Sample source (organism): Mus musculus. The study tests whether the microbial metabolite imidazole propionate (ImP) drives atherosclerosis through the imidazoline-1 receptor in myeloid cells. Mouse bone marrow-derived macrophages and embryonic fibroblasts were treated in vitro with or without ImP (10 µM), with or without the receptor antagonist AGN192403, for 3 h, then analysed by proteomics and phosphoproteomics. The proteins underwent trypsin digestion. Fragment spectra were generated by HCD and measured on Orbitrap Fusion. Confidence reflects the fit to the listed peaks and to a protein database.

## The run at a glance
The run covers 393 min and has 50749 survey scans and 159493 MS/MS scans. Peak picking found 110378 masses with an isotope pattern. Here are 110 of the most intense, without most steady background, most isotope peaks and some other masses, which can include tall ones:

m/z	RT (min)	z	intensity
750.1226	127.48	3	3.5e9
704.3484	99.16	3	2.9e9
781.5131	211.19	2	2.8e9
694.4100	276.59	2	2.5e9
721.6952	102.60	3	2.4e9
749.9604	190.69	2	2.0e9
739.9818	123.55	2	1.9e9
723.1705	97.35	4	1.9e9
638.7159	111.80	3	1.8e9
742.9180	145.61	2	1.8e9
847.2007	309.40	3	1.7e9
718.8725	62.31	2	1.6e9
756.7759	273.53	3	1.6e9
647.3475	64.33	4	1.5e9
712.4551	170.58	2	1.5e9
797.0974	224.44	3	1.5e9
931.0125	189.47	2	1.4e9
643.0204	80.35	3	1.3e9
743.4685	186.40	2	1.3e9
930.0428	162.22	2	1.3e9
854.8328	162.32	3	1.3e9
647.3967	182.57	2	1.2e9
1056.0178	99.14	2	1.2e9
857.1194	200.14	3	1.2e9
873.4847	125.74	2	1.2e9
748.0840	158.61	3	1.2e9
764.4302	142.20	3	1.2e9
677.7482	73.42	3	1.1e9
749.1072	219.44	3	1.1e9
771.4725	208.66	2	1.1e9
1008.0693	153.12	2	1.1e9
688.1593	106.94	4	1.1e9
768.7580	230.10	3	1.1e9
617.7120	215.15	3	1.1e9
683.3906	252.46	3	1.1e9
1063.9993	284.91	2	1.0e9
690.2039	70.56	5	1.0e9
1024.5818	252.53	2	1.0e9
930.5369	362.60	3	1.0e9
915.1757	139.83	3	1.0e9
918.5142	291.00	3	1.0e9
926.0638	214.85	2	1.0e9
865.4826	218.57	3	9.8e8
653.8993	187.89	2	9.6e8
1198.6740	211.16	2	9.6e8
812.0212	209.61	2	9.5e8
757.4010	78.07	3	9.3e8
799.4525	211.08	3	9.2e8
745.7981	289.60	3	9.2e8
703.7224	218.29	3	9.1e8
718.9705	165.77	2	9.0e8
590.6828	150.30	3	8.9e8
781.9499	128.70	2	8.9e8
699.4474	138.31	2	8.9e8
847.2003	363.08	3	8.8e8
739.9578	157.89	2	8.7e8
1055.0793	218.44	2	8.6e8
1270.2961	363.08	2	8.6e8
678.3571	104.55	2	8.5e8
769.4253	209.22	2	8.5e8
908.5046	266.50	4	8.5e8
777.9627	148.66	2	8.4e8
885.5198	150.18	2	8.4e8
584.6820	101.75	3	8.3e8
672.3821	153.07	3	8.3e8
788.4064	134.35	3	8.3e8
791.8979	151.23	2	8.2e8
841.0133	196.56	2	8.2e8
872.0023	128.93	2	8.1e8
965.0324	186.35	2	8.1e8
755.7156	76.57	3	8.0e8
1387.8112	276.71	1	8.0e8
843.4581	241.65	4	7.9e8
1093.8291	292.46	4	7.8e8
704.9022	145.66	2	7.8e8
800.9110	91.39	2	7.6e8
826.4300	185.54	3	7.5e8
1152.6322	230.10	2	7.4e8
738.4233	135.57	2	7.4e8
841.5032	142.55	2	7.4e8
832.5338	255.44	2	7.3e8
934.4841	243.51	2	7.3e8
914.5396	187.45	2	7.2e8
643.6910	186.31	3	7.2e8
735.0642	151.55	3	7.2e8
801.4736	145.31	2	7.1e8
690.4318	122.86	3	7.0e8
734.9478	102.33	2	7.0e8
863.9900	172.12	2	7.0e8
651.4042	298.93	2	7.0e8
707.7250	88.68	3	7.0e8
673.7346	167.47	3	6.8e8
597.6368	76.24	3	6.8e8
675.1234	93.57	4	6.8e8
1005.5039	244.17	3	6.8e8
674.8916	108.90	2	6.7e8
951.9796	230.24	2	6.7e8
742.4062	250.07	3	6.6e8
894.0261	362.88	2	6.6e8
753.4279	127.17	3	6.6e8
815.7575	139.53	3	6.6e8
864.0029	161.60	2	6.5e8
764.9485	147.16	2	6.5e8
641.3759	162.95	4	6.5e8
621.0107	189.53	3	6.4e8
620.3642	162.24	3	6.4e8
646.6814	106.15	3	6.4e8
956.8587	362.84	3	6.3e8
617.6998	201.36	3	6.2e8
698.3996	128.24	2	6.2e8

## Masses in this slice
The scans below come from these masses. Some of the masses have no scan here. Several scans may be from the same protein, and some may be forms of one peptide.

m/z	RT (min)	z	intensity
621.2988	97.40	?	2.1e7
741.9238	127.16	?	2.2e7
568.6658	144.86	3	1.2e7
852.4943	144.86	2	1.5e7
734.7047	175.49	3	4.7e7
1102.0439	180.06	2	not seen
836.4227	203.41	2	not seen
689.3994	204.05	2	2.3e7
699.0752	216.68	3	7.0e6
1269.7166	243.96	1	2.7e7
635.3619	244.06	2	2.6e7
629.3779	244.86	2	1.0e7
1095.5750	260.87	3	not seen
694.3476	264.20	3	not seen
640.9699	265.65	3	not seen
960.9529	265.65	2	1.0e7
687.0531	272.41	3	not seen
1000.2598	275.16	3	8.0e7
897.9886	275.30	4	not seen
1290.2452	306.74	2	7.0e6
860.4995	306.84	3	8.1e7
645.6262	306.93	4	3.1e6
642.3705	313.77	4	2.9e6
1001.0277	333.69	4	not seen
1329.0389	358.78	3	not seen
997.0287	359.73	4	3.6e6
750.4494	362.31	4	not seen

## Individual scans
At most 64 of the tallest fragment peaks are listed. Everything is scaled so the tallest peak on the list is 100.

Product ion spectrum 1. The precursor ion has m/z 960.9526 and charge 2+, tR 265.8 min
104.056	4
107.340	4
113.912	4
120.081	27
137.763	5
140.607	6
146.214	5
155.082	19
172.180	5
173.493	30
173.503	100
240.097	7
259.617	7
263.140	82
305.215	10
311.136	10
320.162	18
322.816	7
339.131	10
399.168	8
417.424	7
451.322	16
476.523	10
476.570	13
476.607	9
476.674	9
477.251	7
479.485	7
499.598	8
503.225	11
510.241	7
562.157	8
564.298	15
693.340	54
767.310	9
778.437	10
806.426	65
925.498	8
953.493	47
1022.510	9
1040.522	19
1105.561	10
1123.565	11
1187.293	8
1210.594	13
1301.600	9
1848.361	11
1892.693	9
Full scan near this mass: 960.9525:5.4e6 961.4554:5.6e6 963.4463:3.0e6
Call: (tmtpro)-GSDELFSTC(cam)VSNGPF, high, 99%
From: Polypyrimidine tract-binding protein 1 (Ptbp1, P17225)
Explained peaks:
* 120.08 = Imm-F
* 155.08 = int(GP)
* 263.14 = y2
* 305.22 = cleaved tag
* 320.16 = y3
* 503.23 = y5-H2O
* 564.30 = b3
* 693.34 = b4
* 806.43 = b5
* 925.50 = a6
* 953.49 = b6
* 1022.51 = b7-H2O
* 1040.52 = b7
* 1123.57 = b8-H2O
* 1301.60 = b9

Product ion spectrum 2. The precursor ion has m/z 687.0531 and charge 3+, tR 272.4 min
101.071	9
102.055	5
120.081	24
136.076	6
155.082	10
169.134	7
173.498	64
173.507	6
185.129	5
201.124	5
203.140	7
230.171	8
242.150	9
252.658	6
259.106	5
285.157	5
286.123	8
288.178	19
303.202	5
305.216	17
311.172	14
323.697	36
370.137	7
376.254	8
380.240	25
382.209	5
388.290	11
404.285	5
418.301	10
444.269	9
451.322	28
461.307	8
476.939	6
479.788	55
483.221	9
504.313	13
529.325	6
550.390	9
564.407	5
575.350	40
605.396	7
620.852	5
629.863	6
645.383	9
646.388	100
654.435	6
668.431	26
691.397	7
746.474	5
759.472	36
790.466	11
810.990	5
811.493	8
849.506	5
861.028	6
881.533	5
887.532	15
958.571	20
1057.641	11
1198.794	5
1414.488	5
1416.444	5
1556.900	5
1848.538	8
Call: (tmtpro)-AQAALQAVNSVQSGNLAL, high, 99%
From: Polypyrimidine tract-binding protein 1 (Ptbp1, P17225)
Explained peaks:
* 101.07 = Imm-Q
* 185.13 = y2-H2O
* 203.14 = y2
* 259.11 = int(SGN)
* 285.16 = int(AVN)
* 305.22 = cleaved tag
* 376.25 = b1
* 504.31 = b2
* 575.35 = b3
* 646.39 = b4
* 759.47 = b5
* 887.53 = b6
* 958.57 = b7
* 1057.64 = b8

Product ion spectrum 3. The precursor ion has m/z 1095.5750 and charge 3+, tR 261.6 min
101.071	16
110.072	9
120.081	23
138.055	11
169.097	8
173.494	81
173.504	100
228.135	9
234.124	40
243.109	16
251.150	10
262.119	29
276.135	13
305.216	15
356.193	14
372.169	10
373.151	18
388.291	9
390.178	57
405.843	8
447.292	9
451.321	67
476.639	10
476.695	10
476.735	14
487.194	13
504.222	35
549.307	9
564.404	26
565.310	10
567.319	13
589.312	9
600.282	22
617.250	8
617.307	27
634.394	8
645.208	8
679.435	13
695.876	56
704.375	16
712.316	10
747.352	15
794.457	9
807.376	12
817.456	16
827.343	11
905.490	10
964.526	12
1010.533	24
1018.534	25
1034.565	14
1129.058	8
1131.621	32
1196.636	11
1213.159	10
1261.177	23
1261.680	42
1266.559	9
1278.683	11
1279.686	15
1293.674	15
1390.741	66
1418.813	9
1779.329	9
Call: NFQNIFPPSATLHLSNIPPSVSEDDLK(tmtpro), high, 99%
From: Polypyrimidine tract-binding protein 1 (Ptbp1, P17225)
Explained peaks:
* 101.07 = Imm-Q
* 110.07 = Imm-H
* 120.08 = Imm-F
* 228.14 = int(NI)
* 234.12 = a2
* 243.11 = int(QN)
* 251.15 = int(LH)
* 262.12 = b2
* 276.14 = int(FQ)
* 305.22 = cleaved tag
* 356.19 = int(QNI)
* 372.17 = b3-H2O
* 373.15 = b3-NH3
* 390.18 = b3
* 451.32 = y1
* 487.19 = b4-NH3
* 504.22 = b4
* 564.40 = y2
* 567.32 = int(PPSATL)
* 589.31 = a5
* 600.28 = b5-NH3
* 617.31 = b5
* 679.44 = y3
* 695.88 = y10²⁺
* 747.35 = b6-NH3
* 794.46 = y4
* 905.49 = y5-H2O
* 1010.53 = y6
* 1034.57 = y16²⁺
* 1196.64 = y8
* 1261.18 = y21²⁺
* 1261.68 = y21²⁺ iso1
* 1390.74 = y10

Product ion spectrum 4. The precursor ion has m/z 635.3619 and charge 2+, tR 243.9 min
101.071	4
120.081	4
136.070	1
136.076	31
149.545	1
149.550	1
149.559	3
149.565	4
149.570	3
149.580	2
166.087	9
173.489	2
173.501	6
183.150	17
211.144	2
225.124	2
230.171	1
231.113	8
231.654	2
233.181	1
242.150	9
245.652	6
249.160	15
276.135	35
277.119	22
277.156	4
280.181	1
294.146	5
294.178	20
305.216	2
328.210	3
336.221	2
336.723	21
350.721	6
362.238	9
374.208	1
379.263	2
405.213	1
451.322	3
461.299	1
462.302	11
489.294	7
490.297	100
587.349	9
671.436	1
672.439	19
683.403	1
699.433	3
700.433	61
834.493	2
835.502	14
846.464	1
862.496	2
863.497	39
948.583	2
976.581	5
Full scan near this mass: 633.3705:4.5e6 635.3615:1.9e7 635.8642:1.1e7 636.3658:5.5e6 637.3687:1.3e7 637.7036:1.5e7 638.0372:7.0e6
Call: (tmtpro)-GQPIYIQF, high, 99%
From: Polypyrimidine tract-binding protein 1 (Ptbp1, P17225)
Explained peaks:
* 101.07 = Imm-Q
* 120.08 = Imm-F
* 136.08 = Imm-Y
* 166.09 = y1
* 183.15 = int(PI-CO)
* 211.14 = int(PI)
* 242.15 = int(IQ)
* 249.16 = int(IY-CO)
* 276.14 = y2-H2O
* 277.12 = y2-NH3
* 277.16 = int(IY)
* 294.15 = y2
* 305.22 = cleaved tag
* 362.24 = b1
* 374.21 = int(PIY)
* 405.21 = int(YIQ)
* 462.30 = a2
* 490.30 = b2
* 587.35 = b3
* 672.44 = a4
* 683.40 = b4-NH3
* 700.43 = b4
* 835.50 = a5
* 846.46 = b5-NH3
* 863.50 = b5
* 948.58 = a6
* 976.58 = b6

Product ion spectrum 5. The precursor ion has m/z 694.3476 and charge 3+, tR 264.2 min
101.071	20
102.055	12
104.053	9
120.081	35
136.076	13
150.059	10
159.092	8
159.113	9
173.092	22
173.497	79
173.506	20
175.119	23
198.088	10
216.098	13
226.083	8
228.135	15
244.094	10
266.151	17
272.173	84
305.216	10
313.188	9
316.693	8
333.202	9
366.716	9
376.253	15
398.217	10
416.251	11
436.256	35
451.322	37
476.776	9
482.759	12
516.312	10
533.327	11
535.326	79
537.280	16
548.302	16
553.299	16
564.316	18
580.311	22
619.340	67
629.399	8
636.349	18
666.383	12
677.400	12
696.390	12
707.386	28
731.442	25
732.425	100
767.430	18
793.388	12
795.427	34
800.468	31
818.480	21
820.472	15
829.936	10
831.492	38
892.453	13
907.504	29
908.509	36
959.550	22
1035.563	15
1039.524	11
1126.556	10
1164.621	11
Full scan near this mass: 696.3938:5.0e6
Call: (tmtpro)-ENALVQMADGSQAQLAM, fairly high, 90%
From: Polypyrimidine tract-binding protein 1 (Ptbp1, P17225)
Explained peaks:
* 101.07 = Imm-Q
* 102.06 = Imm-E
* 104.05 = Imm-M
* 150.06 = y1
* 305.22 = cleaved tag
* 548.30 = b2
* 619.34 = b3
* 732.43 = b4
* 831.49 = b5
* 959.55 = b6

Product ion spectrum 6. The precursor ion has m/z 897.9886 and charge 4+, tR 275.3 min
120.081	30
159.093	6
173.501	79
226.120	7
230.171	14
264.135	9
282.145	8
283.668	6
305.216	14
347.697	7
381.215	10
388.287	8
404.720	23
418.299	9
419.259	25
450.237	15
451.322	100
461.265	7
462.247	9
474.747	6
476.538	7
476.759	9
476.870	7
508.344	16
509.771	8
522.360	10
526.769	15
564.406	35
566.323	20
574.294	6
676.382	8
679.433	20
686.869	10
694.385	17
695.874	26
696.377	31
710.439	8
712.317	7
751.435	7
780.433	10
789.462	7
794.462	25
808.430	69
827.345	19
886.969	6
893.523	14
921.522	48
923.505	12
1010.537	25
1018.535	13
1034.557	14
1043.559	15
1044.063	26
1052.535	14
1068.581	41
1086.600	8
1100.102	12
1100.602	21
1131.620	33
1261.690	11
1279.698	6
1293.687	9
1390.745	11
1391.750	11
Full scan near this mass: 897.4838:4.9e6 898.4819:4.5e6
Relative to scan 3, the neutral mass is about 304.22 Da heavier. The peaks in common include scan 3's y1, y2, y3, y4, y6, y10 and y10²⁺. Moved by the same mass: that scan's b3 to 694.39, b4 to 808.43, b5 to 921.52.
Call: (tmtpro)-NFQNIFPPSATLHLSNIPPSVSEDDLK(tmtpro), high, 99%
From: Polypyrimidine tract-binding protein 1 (Ptbp1, P17225)
Explained peaks:
* 120.08 = Imm-F
* 264.14 = int(PPS-H2O)
* 282.15 = int(PPS)
* 305.22 = cleaved tag
* 381.22 = int(PPSV)
* 419.26 = b1
* 451.32 = y1
* 564.41 = y2
* 566.32 = b2
* 676.38 = b3-H2O
* 679.43 = y3
* 686.87 = y10-H2O²⁺
* 694.39 = b3
* 695.87 = y10²⁺
* 696.38 = y10²⁺ iso1
* 780.43 = a4
* 794.46 = y4
* 808.43 = b4
* 893.52 = a5
* 921.52 = b5
* 923.51 = y5
* 1010.54 = y6
* 1043.56 = b16²⁺
* 1044.06 = b16²⁺ iso1
* 1068.58 = b6
* 1100.10 = b17²⁺
* 1100.60 = b17²⁺ iso1
* 1293.69 = y9
* 1390.75 = y10
* 1391.75 = y10 iso1

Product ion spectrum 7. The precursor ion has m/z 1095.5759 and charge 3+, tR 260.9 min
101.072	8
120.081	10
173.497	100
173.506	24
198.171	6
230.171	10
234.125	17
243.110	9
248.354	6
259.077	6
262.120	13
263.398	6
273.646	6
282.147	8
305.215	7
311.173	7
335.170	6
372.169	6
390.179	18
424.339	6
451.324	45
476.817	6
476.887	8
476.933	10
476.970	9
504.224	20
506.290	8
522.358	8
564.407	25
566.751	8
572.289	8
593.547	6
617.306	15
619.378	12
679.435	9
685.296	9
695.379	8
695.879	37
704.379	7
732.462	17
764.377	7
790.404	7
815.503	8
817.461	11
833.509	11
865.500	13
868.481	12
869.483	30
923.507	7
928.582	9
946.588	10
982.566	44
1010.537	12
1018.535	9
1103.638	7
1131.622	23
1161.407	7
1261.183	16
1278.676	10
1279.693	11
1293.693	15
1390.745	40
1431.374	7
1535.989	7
The same precursor as scan 3. The peaks in common include scan 3's b5, y1, y2, y3, y6, y10, y10²⁺ and y21²⁺.
Call: NFQNIFPPSATLHLSNIPPSVSEDDLK(tmtpro), fairly high, 90%
From: Polypyrimidine tract-binding protein 1 (Ptbp1, P17225)
Explained peaks:
* 101.07 = Imm-Q
* 120.08 = Imm-F
* 234.13 = a2
* 262.12 = b2
* 282.15 = int(PPS)
* 305.22 = cleaved tag
* 372.17 = b3-H2O
* 390.18 = b3
* 451.32 = y1
* 504.22 = b4
* 564.41 = y2
* 617.31 = b5
* 679.44 = y3
* 695.88 = y10²⁺
* 764.38 = b6
* 923.51 = y5
* 1010.54 = y6
* 1261.18 = y21²⁺
* 1293.69 = y9
* 1390.75 = y10

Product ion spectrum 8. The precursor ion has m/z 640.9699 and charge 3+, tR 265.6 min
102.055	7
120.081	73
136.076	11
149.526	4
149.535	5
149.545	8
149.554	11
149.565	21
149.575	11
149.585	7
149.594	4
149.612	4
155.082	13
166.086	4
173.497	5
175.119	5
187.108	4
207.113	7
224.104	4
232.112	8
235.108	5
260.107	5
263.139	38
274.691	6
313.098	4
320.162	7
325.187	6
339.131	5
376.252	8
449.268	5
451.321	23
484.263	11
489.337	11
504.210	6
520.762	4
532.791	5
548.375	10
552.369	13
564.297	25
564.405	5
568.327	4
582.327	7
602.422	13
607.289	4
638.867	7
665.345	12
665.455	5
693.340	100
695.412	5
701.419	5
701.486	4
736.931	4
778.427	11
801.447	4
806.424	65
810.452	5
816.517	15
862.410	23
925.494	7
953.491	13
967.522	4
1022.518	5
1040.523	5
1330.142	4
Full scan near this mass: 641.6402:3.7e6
Same neutral mass as scan 1, at another charge and at about the same time. The peaks in common include that scan's b3, b4, b5, b6, b7, y2 and y3.
Call: (tmtpro)-GSDELFSTC(cam)VSNGPF, high, 99%
From: Polypyrimidine tract-binding protein 1 (Ptbp1, P17225)
Explained peaks:
* 102.06 = Imm-E
* 120.08 = Imm-F
* 155.08 = int(GP)
* 166.09 = y1
* 187.11 = int(VS)
* 207.11 = int(FS-CO)
* 232.11 = int(C(cam)V-CO)
* 235.11 = int(FS)
* 260.11 = int(C(cam)V)
* 263.14 = y2
* 320.16 = y3
* 449.27 = b2
* 504.21 = y5-NH3
* 564.30 = b3
* 665.35 = a4
* 693.34 = b4
* 778.43 = a5
* 806.42 = b5
* 925.49 = a6
* 953.49 = b6
* 1022.52 = b7-H2O
* 1040.52 = b7

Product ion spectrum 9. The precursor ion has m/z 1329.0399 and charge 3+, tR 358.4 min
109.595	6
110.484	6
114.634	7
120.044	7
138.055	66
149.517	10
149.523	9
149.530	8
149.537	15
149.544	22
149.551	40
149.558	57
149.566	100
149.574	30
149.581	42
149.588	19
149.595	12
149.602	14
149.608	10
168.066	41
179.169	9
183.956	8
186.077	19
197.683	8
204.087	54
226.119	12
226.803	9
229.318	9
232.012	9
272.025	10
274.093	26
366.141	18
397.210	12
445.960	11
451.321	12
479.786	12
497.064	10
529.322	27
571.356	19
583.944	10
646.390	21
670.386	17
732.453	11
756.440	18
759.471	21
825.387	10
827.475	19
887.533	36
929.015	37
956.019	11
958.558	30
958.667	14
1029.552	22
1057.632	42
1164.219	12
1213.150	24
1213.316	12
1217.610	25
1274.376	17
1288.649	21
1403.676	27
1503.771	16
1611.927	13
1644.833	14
Relative to scan 2, the neutral mass is about 1925.96 Da heavier. Shared peaks include scan 2's b4, b5, b6, b7 and b8.
Call: (tmtpro)-AQAALQAVNSVQSGNLALAASAAAVDAGMAMAGQSPVLR, fairly high, 90%
From: Polypyrimidine tract-binding protein 1 (Ptbp1, P17225)
Explained peaks:
* 571.36 = y5
* 646.39 = b4
* 756.44 = y7
* 759.47 = b5
* 827.48 = y8
* 887.53 = b6
* 958.56 = b7
* 1029.55 = y10
* 1057.63 = b8
* 1217.61 = y12
* 1288.65 = y13
* 1403.68 = y14
* 1644.83 = y17

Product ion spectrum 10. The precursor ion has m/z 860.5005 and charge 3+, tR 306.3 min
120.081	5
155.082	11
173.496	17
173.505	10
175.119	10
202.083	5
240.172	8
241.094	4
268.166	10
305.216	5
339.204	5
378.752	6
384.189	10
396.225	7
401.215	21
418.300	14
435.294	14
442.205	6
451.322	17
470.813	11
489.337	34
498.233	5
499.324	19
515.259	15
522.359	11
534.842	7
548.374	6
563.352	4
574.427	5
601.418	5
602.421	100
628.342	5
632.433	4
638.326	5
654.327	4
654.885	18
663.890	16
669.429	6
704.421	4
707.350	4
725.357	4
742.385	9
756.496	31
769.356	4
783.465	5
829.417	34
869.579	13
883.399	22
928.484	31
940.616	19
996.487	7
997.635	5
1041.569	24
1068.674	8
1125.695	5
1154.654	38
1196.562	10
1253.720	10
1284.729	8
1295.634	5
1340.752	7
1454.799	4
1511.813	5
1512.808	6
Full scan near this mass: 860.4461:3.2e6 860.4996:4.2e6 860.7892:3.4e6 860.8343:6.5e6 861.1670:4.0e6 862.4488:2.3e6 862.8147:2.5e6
Call: (tmtpro)-IAIPGLAGAGNSVLLVSNLNPER, high, 99%
From: Polypyrimidine tract-binding protein 1 (Ptbp1, P17225)
Explained peaks:
* 155.08 = int(PG)
* 175.12 = y1
* 202.08 = int(NS)
* 268.17 = int(IPG)
* 305.22 = cleaved tag
* 339.20 = int(AIPG)
* 384.19 = y3-NH3
* 396.23 = int(PGLAG)
* 401.22 = y3
* 418.30 = b1
* 489.34 = b2
* 498.23 = y4-NH3
* 515.26 = y4
* 574.43 = a3
* 602.42 = b3
* 628.34 = y5
* 725.36 = y6-NH3
* 742.39 = y6
* 756.50 = b5
* 829.42 = y7
* 869.58 = b6
* 928.48 = y8
* 940.62 = b7
* 997.64 = b8
* 1041.57 = y9
* 1068.67 = b9
* 1125.70 = b10
* 1154.65 = y10
* 1253.72 = y11
* 1340.75 = y12
* 1454.80 = y13
* 1511.81 = y14
* 1512.81 = y14 iso1

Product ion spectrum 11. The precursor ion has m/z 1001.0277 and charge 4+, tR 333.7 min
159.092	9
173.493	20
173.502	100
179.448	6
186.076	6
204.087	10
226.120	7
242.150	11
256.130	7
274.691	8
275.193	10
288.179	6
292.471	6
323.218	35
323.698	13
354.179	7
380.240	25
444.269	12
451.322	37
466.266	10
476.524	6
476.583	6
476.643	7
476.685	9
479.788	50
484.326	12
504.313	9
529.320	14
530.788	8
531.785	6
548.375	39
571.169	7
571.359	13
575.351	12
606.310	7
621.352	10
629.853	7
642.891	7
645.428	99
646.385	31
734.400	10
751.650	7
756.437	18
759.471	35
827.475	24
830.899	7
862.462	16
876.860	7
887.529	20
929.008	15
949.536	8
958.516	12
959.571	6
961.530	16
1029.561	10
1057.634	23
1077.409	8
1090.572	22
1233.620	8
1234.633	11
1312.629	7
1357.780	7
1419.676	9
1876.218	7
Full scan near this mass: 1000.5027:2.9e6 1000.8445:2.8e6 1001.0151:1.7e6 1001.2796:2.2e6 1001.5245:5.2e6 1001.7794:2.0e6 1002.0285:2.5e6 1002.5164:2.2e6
Compared with scan 9, the neutral mass is about 15.98 Da heavier. Recurring here: scan 9's b4, b5, b6, b8, y5, y7, y8 and y10. Shifted by that mass: scan 9's y12 to 1233.62, y14 to 1419.68.
Call: (tmtpro)-AQAALQAVNSVQSGNLALAASAAAVDAGM(ox)AMAGQSPVLR, fairly high, 90%
From: Polypyrimidine tract-binding protein 1 (Ptbp1, P17225)
Explained peaks:
* 242.15 = int(AAV)
* 484.33 = y4
* 504.31 = b2
* 571.36 = y5
* 575.35 = b3
* 646.39 = b4
* 756.44 = y7
* 759.47 = b5
* 827.48 = y8
* 887.53 = b6
* 958.52 = y9
* 1029.56 = y10
* 1057.63 = b8
* 1233.62 = y12
* 1234.63 = y12 iso1
* 1357.78 = b11
* 1419.68 = y14

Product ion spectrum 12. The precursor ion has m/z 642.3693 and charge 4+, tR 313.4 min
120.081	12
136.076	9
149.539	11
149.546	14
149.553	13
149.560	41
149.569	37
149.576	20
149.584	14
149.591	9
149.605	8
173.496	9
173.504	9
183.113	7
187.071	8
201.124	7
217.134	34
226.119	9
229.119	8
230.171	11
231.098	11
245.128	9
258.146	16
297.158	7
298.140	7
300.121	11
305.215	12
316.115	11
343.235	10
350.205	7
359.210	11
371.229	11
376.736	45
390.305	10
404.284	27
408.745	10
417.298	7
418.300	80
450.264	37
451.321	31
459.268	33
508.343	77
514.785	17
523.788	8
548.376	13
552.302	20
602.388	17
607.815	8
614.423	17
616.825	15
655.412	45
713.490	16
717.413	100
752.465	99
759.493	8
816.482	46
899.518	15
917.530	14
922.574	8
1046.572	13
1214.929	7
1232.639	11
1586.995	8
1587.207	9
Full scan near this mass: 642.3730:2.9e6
Call: (tmtpro)-LPSDVTEGEVISLGLPFGK(tmtpro), high, 99%
From: Polypyrimidine tract-binding protein 1 (Ptbp1, P17225)
Explained peaks:
* 120.08 = Imm-F
* 183.11 = int(VT-H2O)
* 187.07 = int(EG)
* 201.12 = int(VT)
* 217.13 = int(PF-CO)
* 229.12 = int(EV)
* 231.10 = int(TE)
* 245.13 = int(PF)
* 258.15 = int(SLG)
* 300.12 = int(PSD)
* 305.22 = cleaved tag
* 316.12 = int(EGE)
* 371.23 = int(ISLG)
* 376.74 = y4²⁺
* 390.31 = a1
* 418.30 = b1
* 451.32 = y1
* 508.34 = y2
* 602.39 = b3
* 655.41 = y3
* 717.41 = b4
* 752.47 = y4
* 816.48 = b5
* 899.52 = b6-H2O
* 917.53 = b6
* 922.57 = y6
* 1046.57 = b7
* 1232.64 = b9

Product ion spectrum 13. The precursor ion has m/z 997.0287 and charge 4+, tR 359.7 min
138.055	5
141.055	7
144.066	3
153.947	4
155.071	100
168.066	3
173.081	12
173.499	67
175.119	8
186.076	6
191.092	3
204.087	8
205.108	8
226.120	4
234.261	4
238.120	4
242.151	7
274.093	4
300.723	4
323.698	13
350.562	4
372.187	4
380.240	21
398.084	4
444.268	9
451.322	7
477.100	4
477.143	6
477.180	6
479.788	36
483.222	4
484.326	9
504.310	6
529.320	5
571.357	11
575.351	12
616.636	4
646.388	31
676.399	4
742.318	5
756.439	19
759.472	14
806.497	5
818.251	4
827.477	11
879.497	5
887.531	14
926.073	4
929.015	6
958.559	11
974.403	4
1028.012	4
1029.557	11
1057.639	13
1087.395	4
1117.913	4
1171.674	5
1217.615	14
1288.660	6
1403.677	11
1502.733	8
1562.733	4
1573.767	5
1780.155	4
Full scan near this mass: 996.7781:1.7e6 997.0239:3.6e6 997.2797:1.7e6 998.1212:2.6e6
The same neutral mass as scan 9, in a different charge state. Shared peaks include that scan's b8, y5, y7, y8, y10, y12, y13 and y14.
Call: (tmtpro)-AQAALQAVNSVQSGNLALAASAAAVDAGMAMAGQSPVLR, high, 99%
From: Polypyrimidine tract-binding protein 1 (Ptbp1, P17225)
Explained peaks:
* 175.12 = y1
* 242.15 = int(AAV)
* 372.19 = int(AVNS)
* 484.33 = y4
* 504.31 = b2
* 571.36 = y5
* 575.35 = b3
* 646.39 = b4
* 756.44 = y7
* 759.47 = b5
* 827.48 = y8
* 887.53 = b6
* 958.56 = b7
* 1029.56 = y10
* 1057.64 = b8
* 1171.67 = b9
* 1217.62 = y12
* 1288.66 = y13
* 1403.68 = y14
* 1502.73 = y15

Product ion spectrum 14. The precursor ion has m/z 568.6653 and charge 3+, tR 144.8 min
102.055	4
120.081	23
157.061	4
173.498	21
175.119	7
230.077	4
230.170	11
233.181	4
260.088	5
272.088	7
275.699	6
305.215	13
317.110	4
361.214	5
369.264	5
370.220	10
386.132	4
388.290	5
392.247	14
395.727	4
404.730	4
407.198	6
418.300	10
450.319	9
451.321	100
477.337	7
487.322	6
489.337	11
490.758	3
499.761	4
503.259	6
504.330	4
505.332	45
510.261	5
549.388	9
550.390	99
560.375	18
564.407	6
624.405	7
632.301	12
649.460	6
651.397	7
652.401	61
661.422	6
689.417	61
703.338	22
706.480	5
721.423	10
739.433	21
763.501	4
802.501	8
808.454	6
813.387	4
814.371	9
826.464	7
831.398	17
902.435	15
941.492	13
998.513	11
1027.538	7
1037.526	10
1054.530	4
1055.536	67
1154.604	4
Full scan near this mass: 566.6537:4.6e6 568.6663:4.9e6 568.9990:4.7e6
Call: (tmtpro)-SLFSSN(deam)GGVVK(tmtpro), high, 99%
From: Polypyrimidine tract-binding protein 1 (Ptbp1, P17225)
Explained peaks:
* 120.08 = Imm-F
* 230.08 = int(N(deam)GG)
* 260.09 = int(SN(deam)G)
* 275.70 = y2²⁺
* 305.22 = cleaved tag
* 317.11 = int(SN(deam)GG)
* 392.25 = b1
* 451.32 = y1
* 477.34 = a2
* 487.32 = b2-H2O
* 505.33 = b2
* 550.39 = y2
* 624.41 = a3
* 649.46 = y3
* 652.40 = b3
* 706.48 = y4
* 721.42 = b4-H2O
* 739.43 = b4
* 763.50 = y5
* 808.45 = b5-H2O
* 826.46 = b5
* 941.49 = b6
* 998.51 = b7
* 1027.54 = a8
* 1037.53 = b8-H2O
* 1055.54 = b8
* 1154.60 = b9

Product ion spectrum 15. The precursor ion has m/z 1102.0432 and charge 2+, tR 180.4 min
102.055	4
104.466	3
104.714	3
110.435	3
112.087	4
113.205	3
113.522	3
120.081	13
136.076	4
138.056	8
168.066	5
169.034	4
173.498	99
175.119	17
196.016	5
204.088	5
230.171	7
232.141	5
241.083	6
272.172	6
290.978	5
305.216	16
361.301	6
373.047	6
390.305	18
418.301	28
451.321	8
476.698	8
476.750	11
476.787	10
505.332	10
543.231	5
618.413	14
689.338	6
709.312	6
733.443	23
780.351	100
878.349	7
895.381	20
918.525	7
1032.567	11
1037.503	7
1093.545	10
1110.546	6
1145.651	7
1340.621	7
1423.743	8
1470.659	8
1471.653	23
Call: (tmtpro)-LSLDGQNIYN(deam)AC(cam)C(cam)TLR, high, 99%
From: Polypyrimidine tract-binding protein 1 (Ptbp1, P17225)
Explained peaks:
* 112.09 = Imm-R-NH3
* 136.08 = Imm-Y
* 175.12 = y1
* 305.22 = cleaved tag
* 390.31 = a1
* 418.30 = b1
* 505.33 = b2
* 618.41 = b3
* 709.31 = y5
* 733.44 = b4
* 780.35 = y6
* 878.35 = y7-NH3
* 895.38 = y7
* 918.53 = b6
* 1032.57 = b7
* 1145.65 = b8
* 1423.74 = b10
* 1470.66 = y12

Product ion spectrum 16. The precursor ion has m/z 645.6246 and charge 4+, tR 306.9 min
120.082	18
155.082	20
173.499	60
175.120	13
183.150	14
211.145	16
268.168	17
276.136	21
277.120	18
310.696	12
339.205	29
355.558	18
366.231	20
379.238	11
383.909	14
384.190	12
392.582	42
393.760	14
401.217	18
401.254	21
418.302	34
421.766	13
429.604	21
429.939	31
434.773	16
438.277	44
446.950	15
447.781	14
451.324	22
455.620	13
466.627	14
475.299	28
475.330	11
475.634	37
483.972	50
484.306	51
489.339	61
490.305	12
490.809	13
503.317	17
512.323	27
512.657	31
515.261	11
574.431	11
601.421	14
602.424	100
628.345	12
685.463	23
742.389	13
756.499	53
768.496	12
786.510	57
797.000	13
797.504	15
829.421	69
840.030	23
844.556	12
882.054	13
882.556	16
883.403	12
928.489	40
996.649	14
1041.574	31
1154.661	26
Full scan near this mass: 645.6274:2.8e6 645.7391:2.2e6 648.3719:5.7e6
Same neutral mass as scan 10, in a different charge state. Recurring here: scan 10's y3, y4, y5, y6, y7, y8, y9 and y10.
Call: (tmtpro)-IAIPGLAGAGNSVLLVSNLNPER, high, 99%
From: Polypyrimidine tract-binding protein 1 (Ptbp1, P17225)
Explained peaks:
* 175.12 = y1
* 268.17 = int(IPG)
* 339.21 = int(AIPG)
* 384.19 = y3-NH3
* 401.22 = y3
* 418.30 = b1
* 489.34 = b2
* 515.26 = y4
* 574.43 = a3
* 602.42 = b3
* 628.35 = y5
* 742.39 = y6
* 756.50 = b5
* 829.42 = y7
* 928.49 = y8
* 1041.57 = y9
* 1154.66 = y10

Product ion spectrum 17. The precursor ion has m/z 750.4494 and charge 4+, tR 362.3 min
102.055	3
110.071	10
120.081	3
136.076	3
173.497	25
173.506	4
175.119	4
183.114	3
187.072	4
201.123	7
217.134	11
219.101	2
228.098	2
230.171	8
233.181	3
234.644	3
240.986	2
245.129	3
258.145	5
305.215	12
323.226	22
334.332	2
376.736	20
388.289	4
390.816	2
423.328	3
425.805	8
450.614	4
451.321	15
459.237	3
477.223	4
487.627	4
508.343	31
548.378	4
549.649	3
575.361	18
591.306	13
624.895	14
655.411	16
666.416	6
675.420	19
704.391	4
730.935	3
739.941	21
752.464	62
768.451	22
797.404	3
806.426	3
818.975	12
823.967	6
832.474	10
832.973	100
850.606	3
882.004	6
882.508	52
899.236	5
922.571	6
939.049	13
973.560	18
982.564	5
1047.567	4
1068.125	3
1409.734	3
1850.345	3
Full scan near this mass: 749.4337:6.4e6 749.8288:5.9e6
Compared with scan 12, this peptide measures about 432.32 Da heavier. Recurring here: scan 12's y1, y2, y3, y4, y4²⁺ and y6. Moved by the same mass: scan 12's b1 to 850.61 (b2 here).
Call: (tmtpro)-K(tmtpro)LPSDVTEGEVISLGLPFGK(tmtpro), high, 99%
From: Polypyrimidine tract-binding protein 1 (Ptbp1, P17225)
Explained peaks:
* 102.06 = Imm-E
* 120.08 = Imm-F
* 183.11 = int(VT-H2O)
* 187.07 = int(EG)
* 201.12 = int(VT)
* 217.13 = int(PF-CO)
* 245.13 = int(PF)
* 258.15 = int(SLG)
* 305.22 = cleaved tag
* 376.74 = y4²⁺
* 425.81 = b2²⁺
* 451.32 = y1
* 508.34 = y2
* 575.36 = b5²⁺
* 624.90 = b6²⁺
* 655.41 = y3
* 666.42 = b7-H2O²⁺
* 675.42 = b7²⁺
* 730.94 = b8-H2O²⁺
* 739.94 = b8²⁺
* 752.46 = y4
* 768.45 = b9²⁺
* 823.97 = b10-H2O²⁺
* 832.97 = b10²⁺
* 850.61 = b2
* 882.51 = b11²⁺
* 922.57 = y6
* 939.05 = b12²⁺
* 973.56 = b13-H2O²⁺
* 982.56 = b13²⁺

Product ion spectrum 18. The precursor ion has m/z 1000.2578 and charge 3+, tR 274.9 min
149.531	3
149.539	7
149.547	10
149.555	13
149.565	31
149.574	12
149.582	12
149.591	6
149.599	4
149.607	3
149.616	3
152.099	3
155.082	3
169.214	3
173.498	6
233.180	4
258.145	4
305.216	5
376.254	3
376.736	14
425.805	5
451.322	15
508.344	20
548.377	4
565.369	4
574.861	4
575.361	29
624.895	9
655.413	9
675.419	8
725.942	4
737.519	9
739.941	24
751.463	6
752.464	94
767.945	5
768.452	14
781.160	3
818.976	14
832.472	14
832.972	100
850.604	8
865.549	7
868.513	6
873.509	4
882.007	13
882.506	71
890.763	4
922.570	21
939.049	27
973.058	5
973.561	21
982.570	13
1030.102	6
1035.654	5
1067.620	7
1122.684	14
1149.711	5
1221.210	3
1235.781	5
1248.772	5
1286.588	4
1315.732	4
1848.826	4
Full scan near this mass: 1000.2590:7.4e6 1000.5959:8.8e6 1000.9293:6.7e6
The same neutral mass as scan 17, in a different charge state, but 87 min earlier. Recurring here: scan 17's b12²⁺, b13²⁺, y1, y2, y3, y4, y4²⁺ and y6.
Call: (tmtpro)-K(tmtpro)LPSDVTEGEVISLGLPFGK(tmtpro), high, 99%
From: Polypyrimidine tract-binding protein 1 (Ptbp1, P17225)
Explained peaks:
* 258.15 = int(SLG)
* 305.22 = cleaved tag
* 376.74 = y4²⁺
* 425.81 = b2²⁺
* 451.32 = y1
* 508.34 = y2
* 575.36 = b5²⁺
* 624.90 = b6²⁺
* 655.41 = y3
* 675.42 = b7²⁺
* 737.52 = b1
* 739.94 = b8²⁺
* 752.46 = y4
* 768.45 = b9²⁺
* 832.97 = b10²⁺
* 850.60 = b2
* 865.55 = y5
* 873.51 = b11-H2O²⁺
* 882.51 = b11²⁺
* 922.57 = y6
* 939.05 = b12²⁺
* 973.56 = b13-H2O²⁺
* 982.57 = b13²⁺
* 1030.10 = b14-H2O²⁺
* 1035.65 = y7
* 1067.62 = b15²⁺
* 1122.68 = y8
* 1149.71 = b5
* 1235.78 = y9

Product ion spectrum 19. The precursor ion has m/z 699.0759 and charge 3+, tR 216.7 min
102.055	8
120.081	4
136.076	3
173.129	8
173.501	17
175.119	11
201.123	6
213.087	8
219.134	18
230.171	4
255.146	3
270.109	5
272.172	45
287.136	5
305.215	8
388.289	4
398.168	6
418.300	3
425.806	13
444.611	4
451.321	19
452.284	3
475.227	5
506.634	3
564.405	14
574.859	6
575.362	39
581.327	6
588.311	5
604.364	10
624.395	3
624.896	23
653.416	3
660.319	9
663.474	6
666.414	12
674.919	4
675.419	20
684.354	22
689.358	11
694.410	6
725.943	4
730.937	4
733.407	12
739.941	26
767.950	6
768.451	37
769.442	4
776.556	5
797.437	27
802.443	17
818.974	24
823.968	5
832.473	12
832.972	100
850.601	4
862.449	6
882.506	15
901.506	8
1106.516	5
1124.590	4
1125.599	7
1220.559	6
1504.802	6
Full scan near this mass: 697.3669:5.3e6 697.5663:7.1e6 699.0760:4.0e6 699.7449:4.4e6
Relative to scan 18, this peptide measures about 903.55 Da lighter. Shared peaks include scan 18's b2²⁺, b5²⁺, b6²⁺, b7²⁺, b8²⁺, b9²⁺, b10²⁺ and b11²⁺. Shifted by that mass: that scan's y8 to 219.13 (y2 here).
Call: (tmtpro)-K(tmtpro)LPSDVTEGEVISL, high, 99%
From: Polypyrimidine tract-binding protein 1 (Ptbp1, P17225)
Explained peaks:
* 102.06 = Imm-E
* 201.12 = y2-H2O
* 219.13 = y2
* 305.22 = cleaved tag
* 425.81 = b2²⁺
* 575.36 = b5²⁺
* 624.90 = b6²⁺
* 666.41 = b7-H2O²⁺
* 675.42 = b7²⁺
* 730.94 = b8-H2O²⁺
* 739.94 = b8²⁺
* 768.45 = b9²⁺
* 823.97 = b10-H2O²⁺
* 832.97 = b10²⁺
* 850.60 = b2
* 882.51 = b11²⁺

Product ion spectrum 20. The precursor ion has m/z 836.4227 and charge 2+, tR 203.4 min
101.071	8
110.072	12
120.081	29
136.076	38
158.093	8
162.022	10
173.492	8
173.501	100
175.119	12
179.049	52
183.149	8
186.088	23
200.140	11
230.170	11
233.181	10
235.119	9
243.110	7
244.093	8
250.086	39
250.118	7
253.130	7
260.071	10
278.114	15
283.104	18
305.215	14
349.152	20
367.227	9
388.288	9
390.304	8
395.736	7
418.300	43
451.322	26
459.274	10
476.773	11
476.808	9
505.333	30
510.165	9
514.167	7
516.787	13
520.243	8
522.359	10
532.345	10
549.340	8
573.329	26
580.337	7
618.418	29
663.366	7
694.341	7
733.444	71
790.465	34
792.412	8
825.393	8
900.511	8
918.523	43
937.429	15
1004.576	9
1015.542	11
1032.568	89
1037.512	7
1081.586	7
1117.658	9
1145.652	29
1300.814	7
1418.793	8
Against scan 15, the neutral mass is about 531.24 Da lighter. Shared peaks include scan 15's b1, b2, b3, b4, b6, b7 and b8.
Call: (tmtpro)-LSLDGQNIYNAC(cam), high, 99%
From: Polypyrimidine tract-binding protein 1 (Ptbp1, P17225)
Explained peaks:
* 101.07 = Imm-Q
* 136.08 = Imm-Y
* 158.09 = int(GQ-CO)
* 179.05 = y1
* 186.09 = int(GQ)
* 243.11 = int(QN)
* 250.09 = y2
* 250.12 = int(YN-CO)
* 278.11 = int(YN)
* 305.22 = cleaved tag
* 349.15 = int(YNA)
* 390.30 = a1
* 418.30 = b1
* 505.33 = b2
* 510.17 = y4-NH3
* 618.42 = b3
* 733.44 = b4
* 790.47 = b5
* 900.51 = b6-H2O
* 918.52 = b6
* 1004.58 = a7
* 1015.54 = b7-NH3
* 1032.57 = b7
* 1117.66 = a8
* 1145.65 = b8

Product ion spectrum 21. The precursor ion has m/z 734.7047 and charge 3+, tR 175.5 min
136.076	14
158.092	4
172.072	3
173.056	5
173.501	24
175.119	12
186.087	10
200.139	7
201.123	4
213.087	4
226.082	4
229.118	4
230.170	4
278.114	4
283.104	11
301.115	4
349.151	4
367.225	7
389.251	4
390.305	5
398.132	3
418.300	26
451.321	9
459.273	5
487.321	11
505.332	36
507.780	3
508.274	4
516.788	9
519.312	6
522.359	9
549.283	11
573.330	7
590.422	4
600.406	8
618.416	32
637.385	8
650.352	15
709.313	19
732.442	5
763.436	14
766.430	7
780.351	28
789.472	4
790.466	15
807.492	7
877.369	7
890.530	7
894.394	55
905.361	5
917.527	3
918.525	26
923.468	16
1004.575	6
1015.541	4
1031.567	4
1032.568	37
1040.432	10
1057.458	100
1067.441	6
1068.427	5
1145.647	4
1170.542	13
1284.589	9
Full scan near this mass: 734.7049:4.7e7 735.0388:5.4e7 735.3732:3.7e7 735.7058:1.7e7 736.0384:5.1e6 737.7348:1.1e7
Compared with scan 15, the neutral mass is about 0.98 Da lighter. Recurring here: that scan's b2, b3, b6, b7, b8, y1, y5 and y6. Moved by the same mass: scan 15's y7 to 894.39.
Call: (tmtpro)-LSLDGQNIYNAC(cam)C(cam)TLR, high, 99%
From: Polypyrimidine tract-binding protein 1 (Ptbp1, P17225)
Explained peaks:
* 136.08 = Imm-Y
* 158.09 = y1-NH3
* 173.06 = int(DG)
* 175.12 = y1
* 186.09 = int(GQ)
* 201.12 = int(SL)
* 229.12 = int(LD)
* 278.11 = int(YN)
* 301.12 = int(DGQ)
* 349.15 = int(YNA)
* 389.25 = y3
* 390.31 = a1
* 418.30 = b1
* 487.32 = b2-H2O
* 505.33 = b2
* 549.28 = y4
* 590.42 = a3
* 600.41 = b3-H2O
* 618.42 = b3
* 709.31 = y5
* 780.35 = y6
* 790.47 = b5
* 877.37 = y7-NH3
* 890.53 = a6
* 894.39 = y7
* 918.53 = b6
* 1004.58 = a7
* 1015.54 = b7-NH3
* 1032.57 = b7
* 1040.43 = y8-NH3
* 1057.46 = y8
* 1145.65 = b8
* 1170.54 = y9
* 1284.59 = y10
Likely co-fragmented peptide: (tmtpro)-DVMIC(cam)PDTSLEDAK(tmtpro), 3+, precursor 734.71. Ions: y1 451.32, b2 519.31, y2 522.36, y3 637.39, b3 650.35, b4 763.44, y4 766.43, b5 923.47

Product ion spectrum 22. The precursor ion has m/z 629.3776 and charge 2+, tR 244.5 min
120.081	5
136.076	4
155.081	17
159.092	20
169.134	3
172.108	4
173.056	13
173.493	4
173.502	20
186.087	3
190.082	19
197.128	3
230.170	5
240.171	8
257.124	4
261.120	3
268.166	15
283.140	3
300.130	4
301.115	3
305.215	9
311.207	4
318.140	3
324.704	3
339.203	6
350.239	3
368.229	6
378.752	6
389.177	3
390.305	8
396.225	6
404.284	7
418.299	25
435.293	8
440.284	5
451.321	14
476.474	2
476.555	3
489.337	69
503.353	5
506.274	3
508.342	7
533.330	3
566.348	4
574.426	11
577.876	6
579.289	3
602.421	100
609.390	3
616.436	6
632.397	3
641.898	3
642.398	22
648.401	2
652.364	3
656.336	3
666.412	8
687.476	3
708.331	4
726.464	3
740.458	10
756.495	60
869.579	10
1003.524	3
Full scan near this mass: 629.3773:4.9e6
Compared with scan 16, this peptide measures about 1321.73 Da lighter. The peaks in common include that scan's b1, b2, b3 and b5.
Call: (tmtpro)-IAIPGLAGAGN, high, 99%
From: Polypyrimidine tract-binding protein 1 (Ptbp1, P17225)
Explained peaks:
* 155.08 = int(PG)
* 173.06 = y2-NH3
* 186.09 = int(GAG)
* 190.08 = y2
* 257.12 = int(AGAG)
* 261.12 = y3
* 268.17 = int(IPG)
* 300.13 = y4-H2O
* 301.12 = y4-NH3
* 305.22 = cleaved tag
* 318.14 = y4
* 339.20 = int(AIPG)
* 389.18 = y5
* 390.31 = a1
* 396.23 = int(PGLAG)
* 418.30 = b1
* 489.34 = b2
* 574.43 = a3
* 602.42 = b3
* 656.34 = y8
* 756.50 = b5
* 869.58 = b6

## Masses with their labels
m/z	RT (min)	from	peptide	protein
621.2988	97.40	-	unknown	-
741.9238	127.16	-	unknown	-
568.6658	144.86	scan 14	(tmtpro)-SLFSSN(deam)GGVVK(tmtpro)	Ptbp1
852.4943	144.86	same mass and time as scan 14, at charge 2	(tmtpro)-SLFSSN(deam)GGVVK(tmtpro)	Ptbp1
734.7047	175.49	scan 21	(tmtpro)-LSLDGQNIYNAC(cam)C(cam)TLR	Ptbp1
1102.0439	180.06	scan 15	(tmtpro)-LSLDGQNIYN(deam)AC(cam)C(cam)TLR	Ptbp1
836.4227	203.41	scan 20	(tmtpro)-LSLDGQNIYNAC(cam)	Ptbp1
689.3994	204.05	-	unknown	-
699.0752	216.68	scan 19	(tmtpro)-K(tmtpro)LPSDVTEGEVISL	Ptbp1
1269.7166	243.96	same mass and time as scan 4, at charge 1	(tmtpro)-GQPIYIQF	Ptbp1
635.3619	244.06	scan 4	(tmtpro)-GQPIYIQF	Ptbp1
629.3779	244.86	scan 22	(tmtpro)-IAIPGLAGAGN	Ptbp1
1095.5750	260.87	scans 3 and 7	NFQNIFPPSATLHLSNIPPSVSEDDLK(tmtpro)	Ptbp1
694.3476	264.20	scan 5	(tmtpro)-ENALVQMADGSQAQLAM	Ptbp1
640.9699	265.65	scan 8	(tmtpro)-GSDELFSTC(cam)VSNGPF	Ptbp1
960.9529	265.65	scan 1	(tmtpro)-GSDELFSTC(cam)VSNGPF	Ptbp1
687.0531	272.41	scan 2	(tmtpro)-AQAALQAVNSVQSGNLAL	Ptbp1
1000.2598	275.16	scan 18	(tmtpro)-K(tmtpro)LPSDVTEGEVISLGLPFGK(tmtpro)	Ptbp1
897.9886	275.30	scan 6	(tmtpro)-NFQNIFPPSATLHLSNIPPSVSEDDLK(tmtpro)	Ptbp1
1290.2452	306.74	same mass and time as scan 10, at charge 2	(tmtpro)-IAIPGLAGAGNSVLLVSNLNPER	Ptbp1
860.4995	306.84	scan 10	(tmtpro)-IAIPGLAGAGNSVLLVSNLNPER	Ptbp1
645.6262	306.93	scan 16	(tmtpro)-IAIPGLAGAGNSVLLVSNLNPER	Ptbp1
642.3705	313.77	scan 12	(tmtpro)-LPSDVTEGEVISLGLPFGK(tmtpro)	Ptbp1
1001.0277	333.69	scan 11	(tmtpro)-AQAALQAVNSVQSGNLALAASAAAVDAGM(ox)AMAGQSPVLR	Ptbp1
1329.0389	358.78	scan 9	(tmtpro)-AQAALQAVNSVQSGNLALAASAAAVDAGMAMAGQSPVLR	Ptbp1
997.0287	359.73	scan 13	(tmtpro)-AQAALQAVNSVQSGNLALAASAAAVDAGMAMAGQSPVLR	Ptbp1
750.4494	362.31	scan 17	(tmtpro)-K(tmtpro)LPSDVTEGEVISLGLPFGK(tmtpro)	Ptbp1

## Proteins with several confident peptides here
- Scans 1, 2, 3, 4, 5, 6, 7, 8, 9, 10, 11, 12, 13, 14, 15, 16, 17, 18, 19, 20, 21 and 22: 14 peptides of Polypyrimidine tract-binding protein 1 (Ptbp1, P17225). These scans cover residues 15-29, 64-83, 122-129, 146-184, 238-253, 350-372, 399-415 and 469-506 of its 555 residues.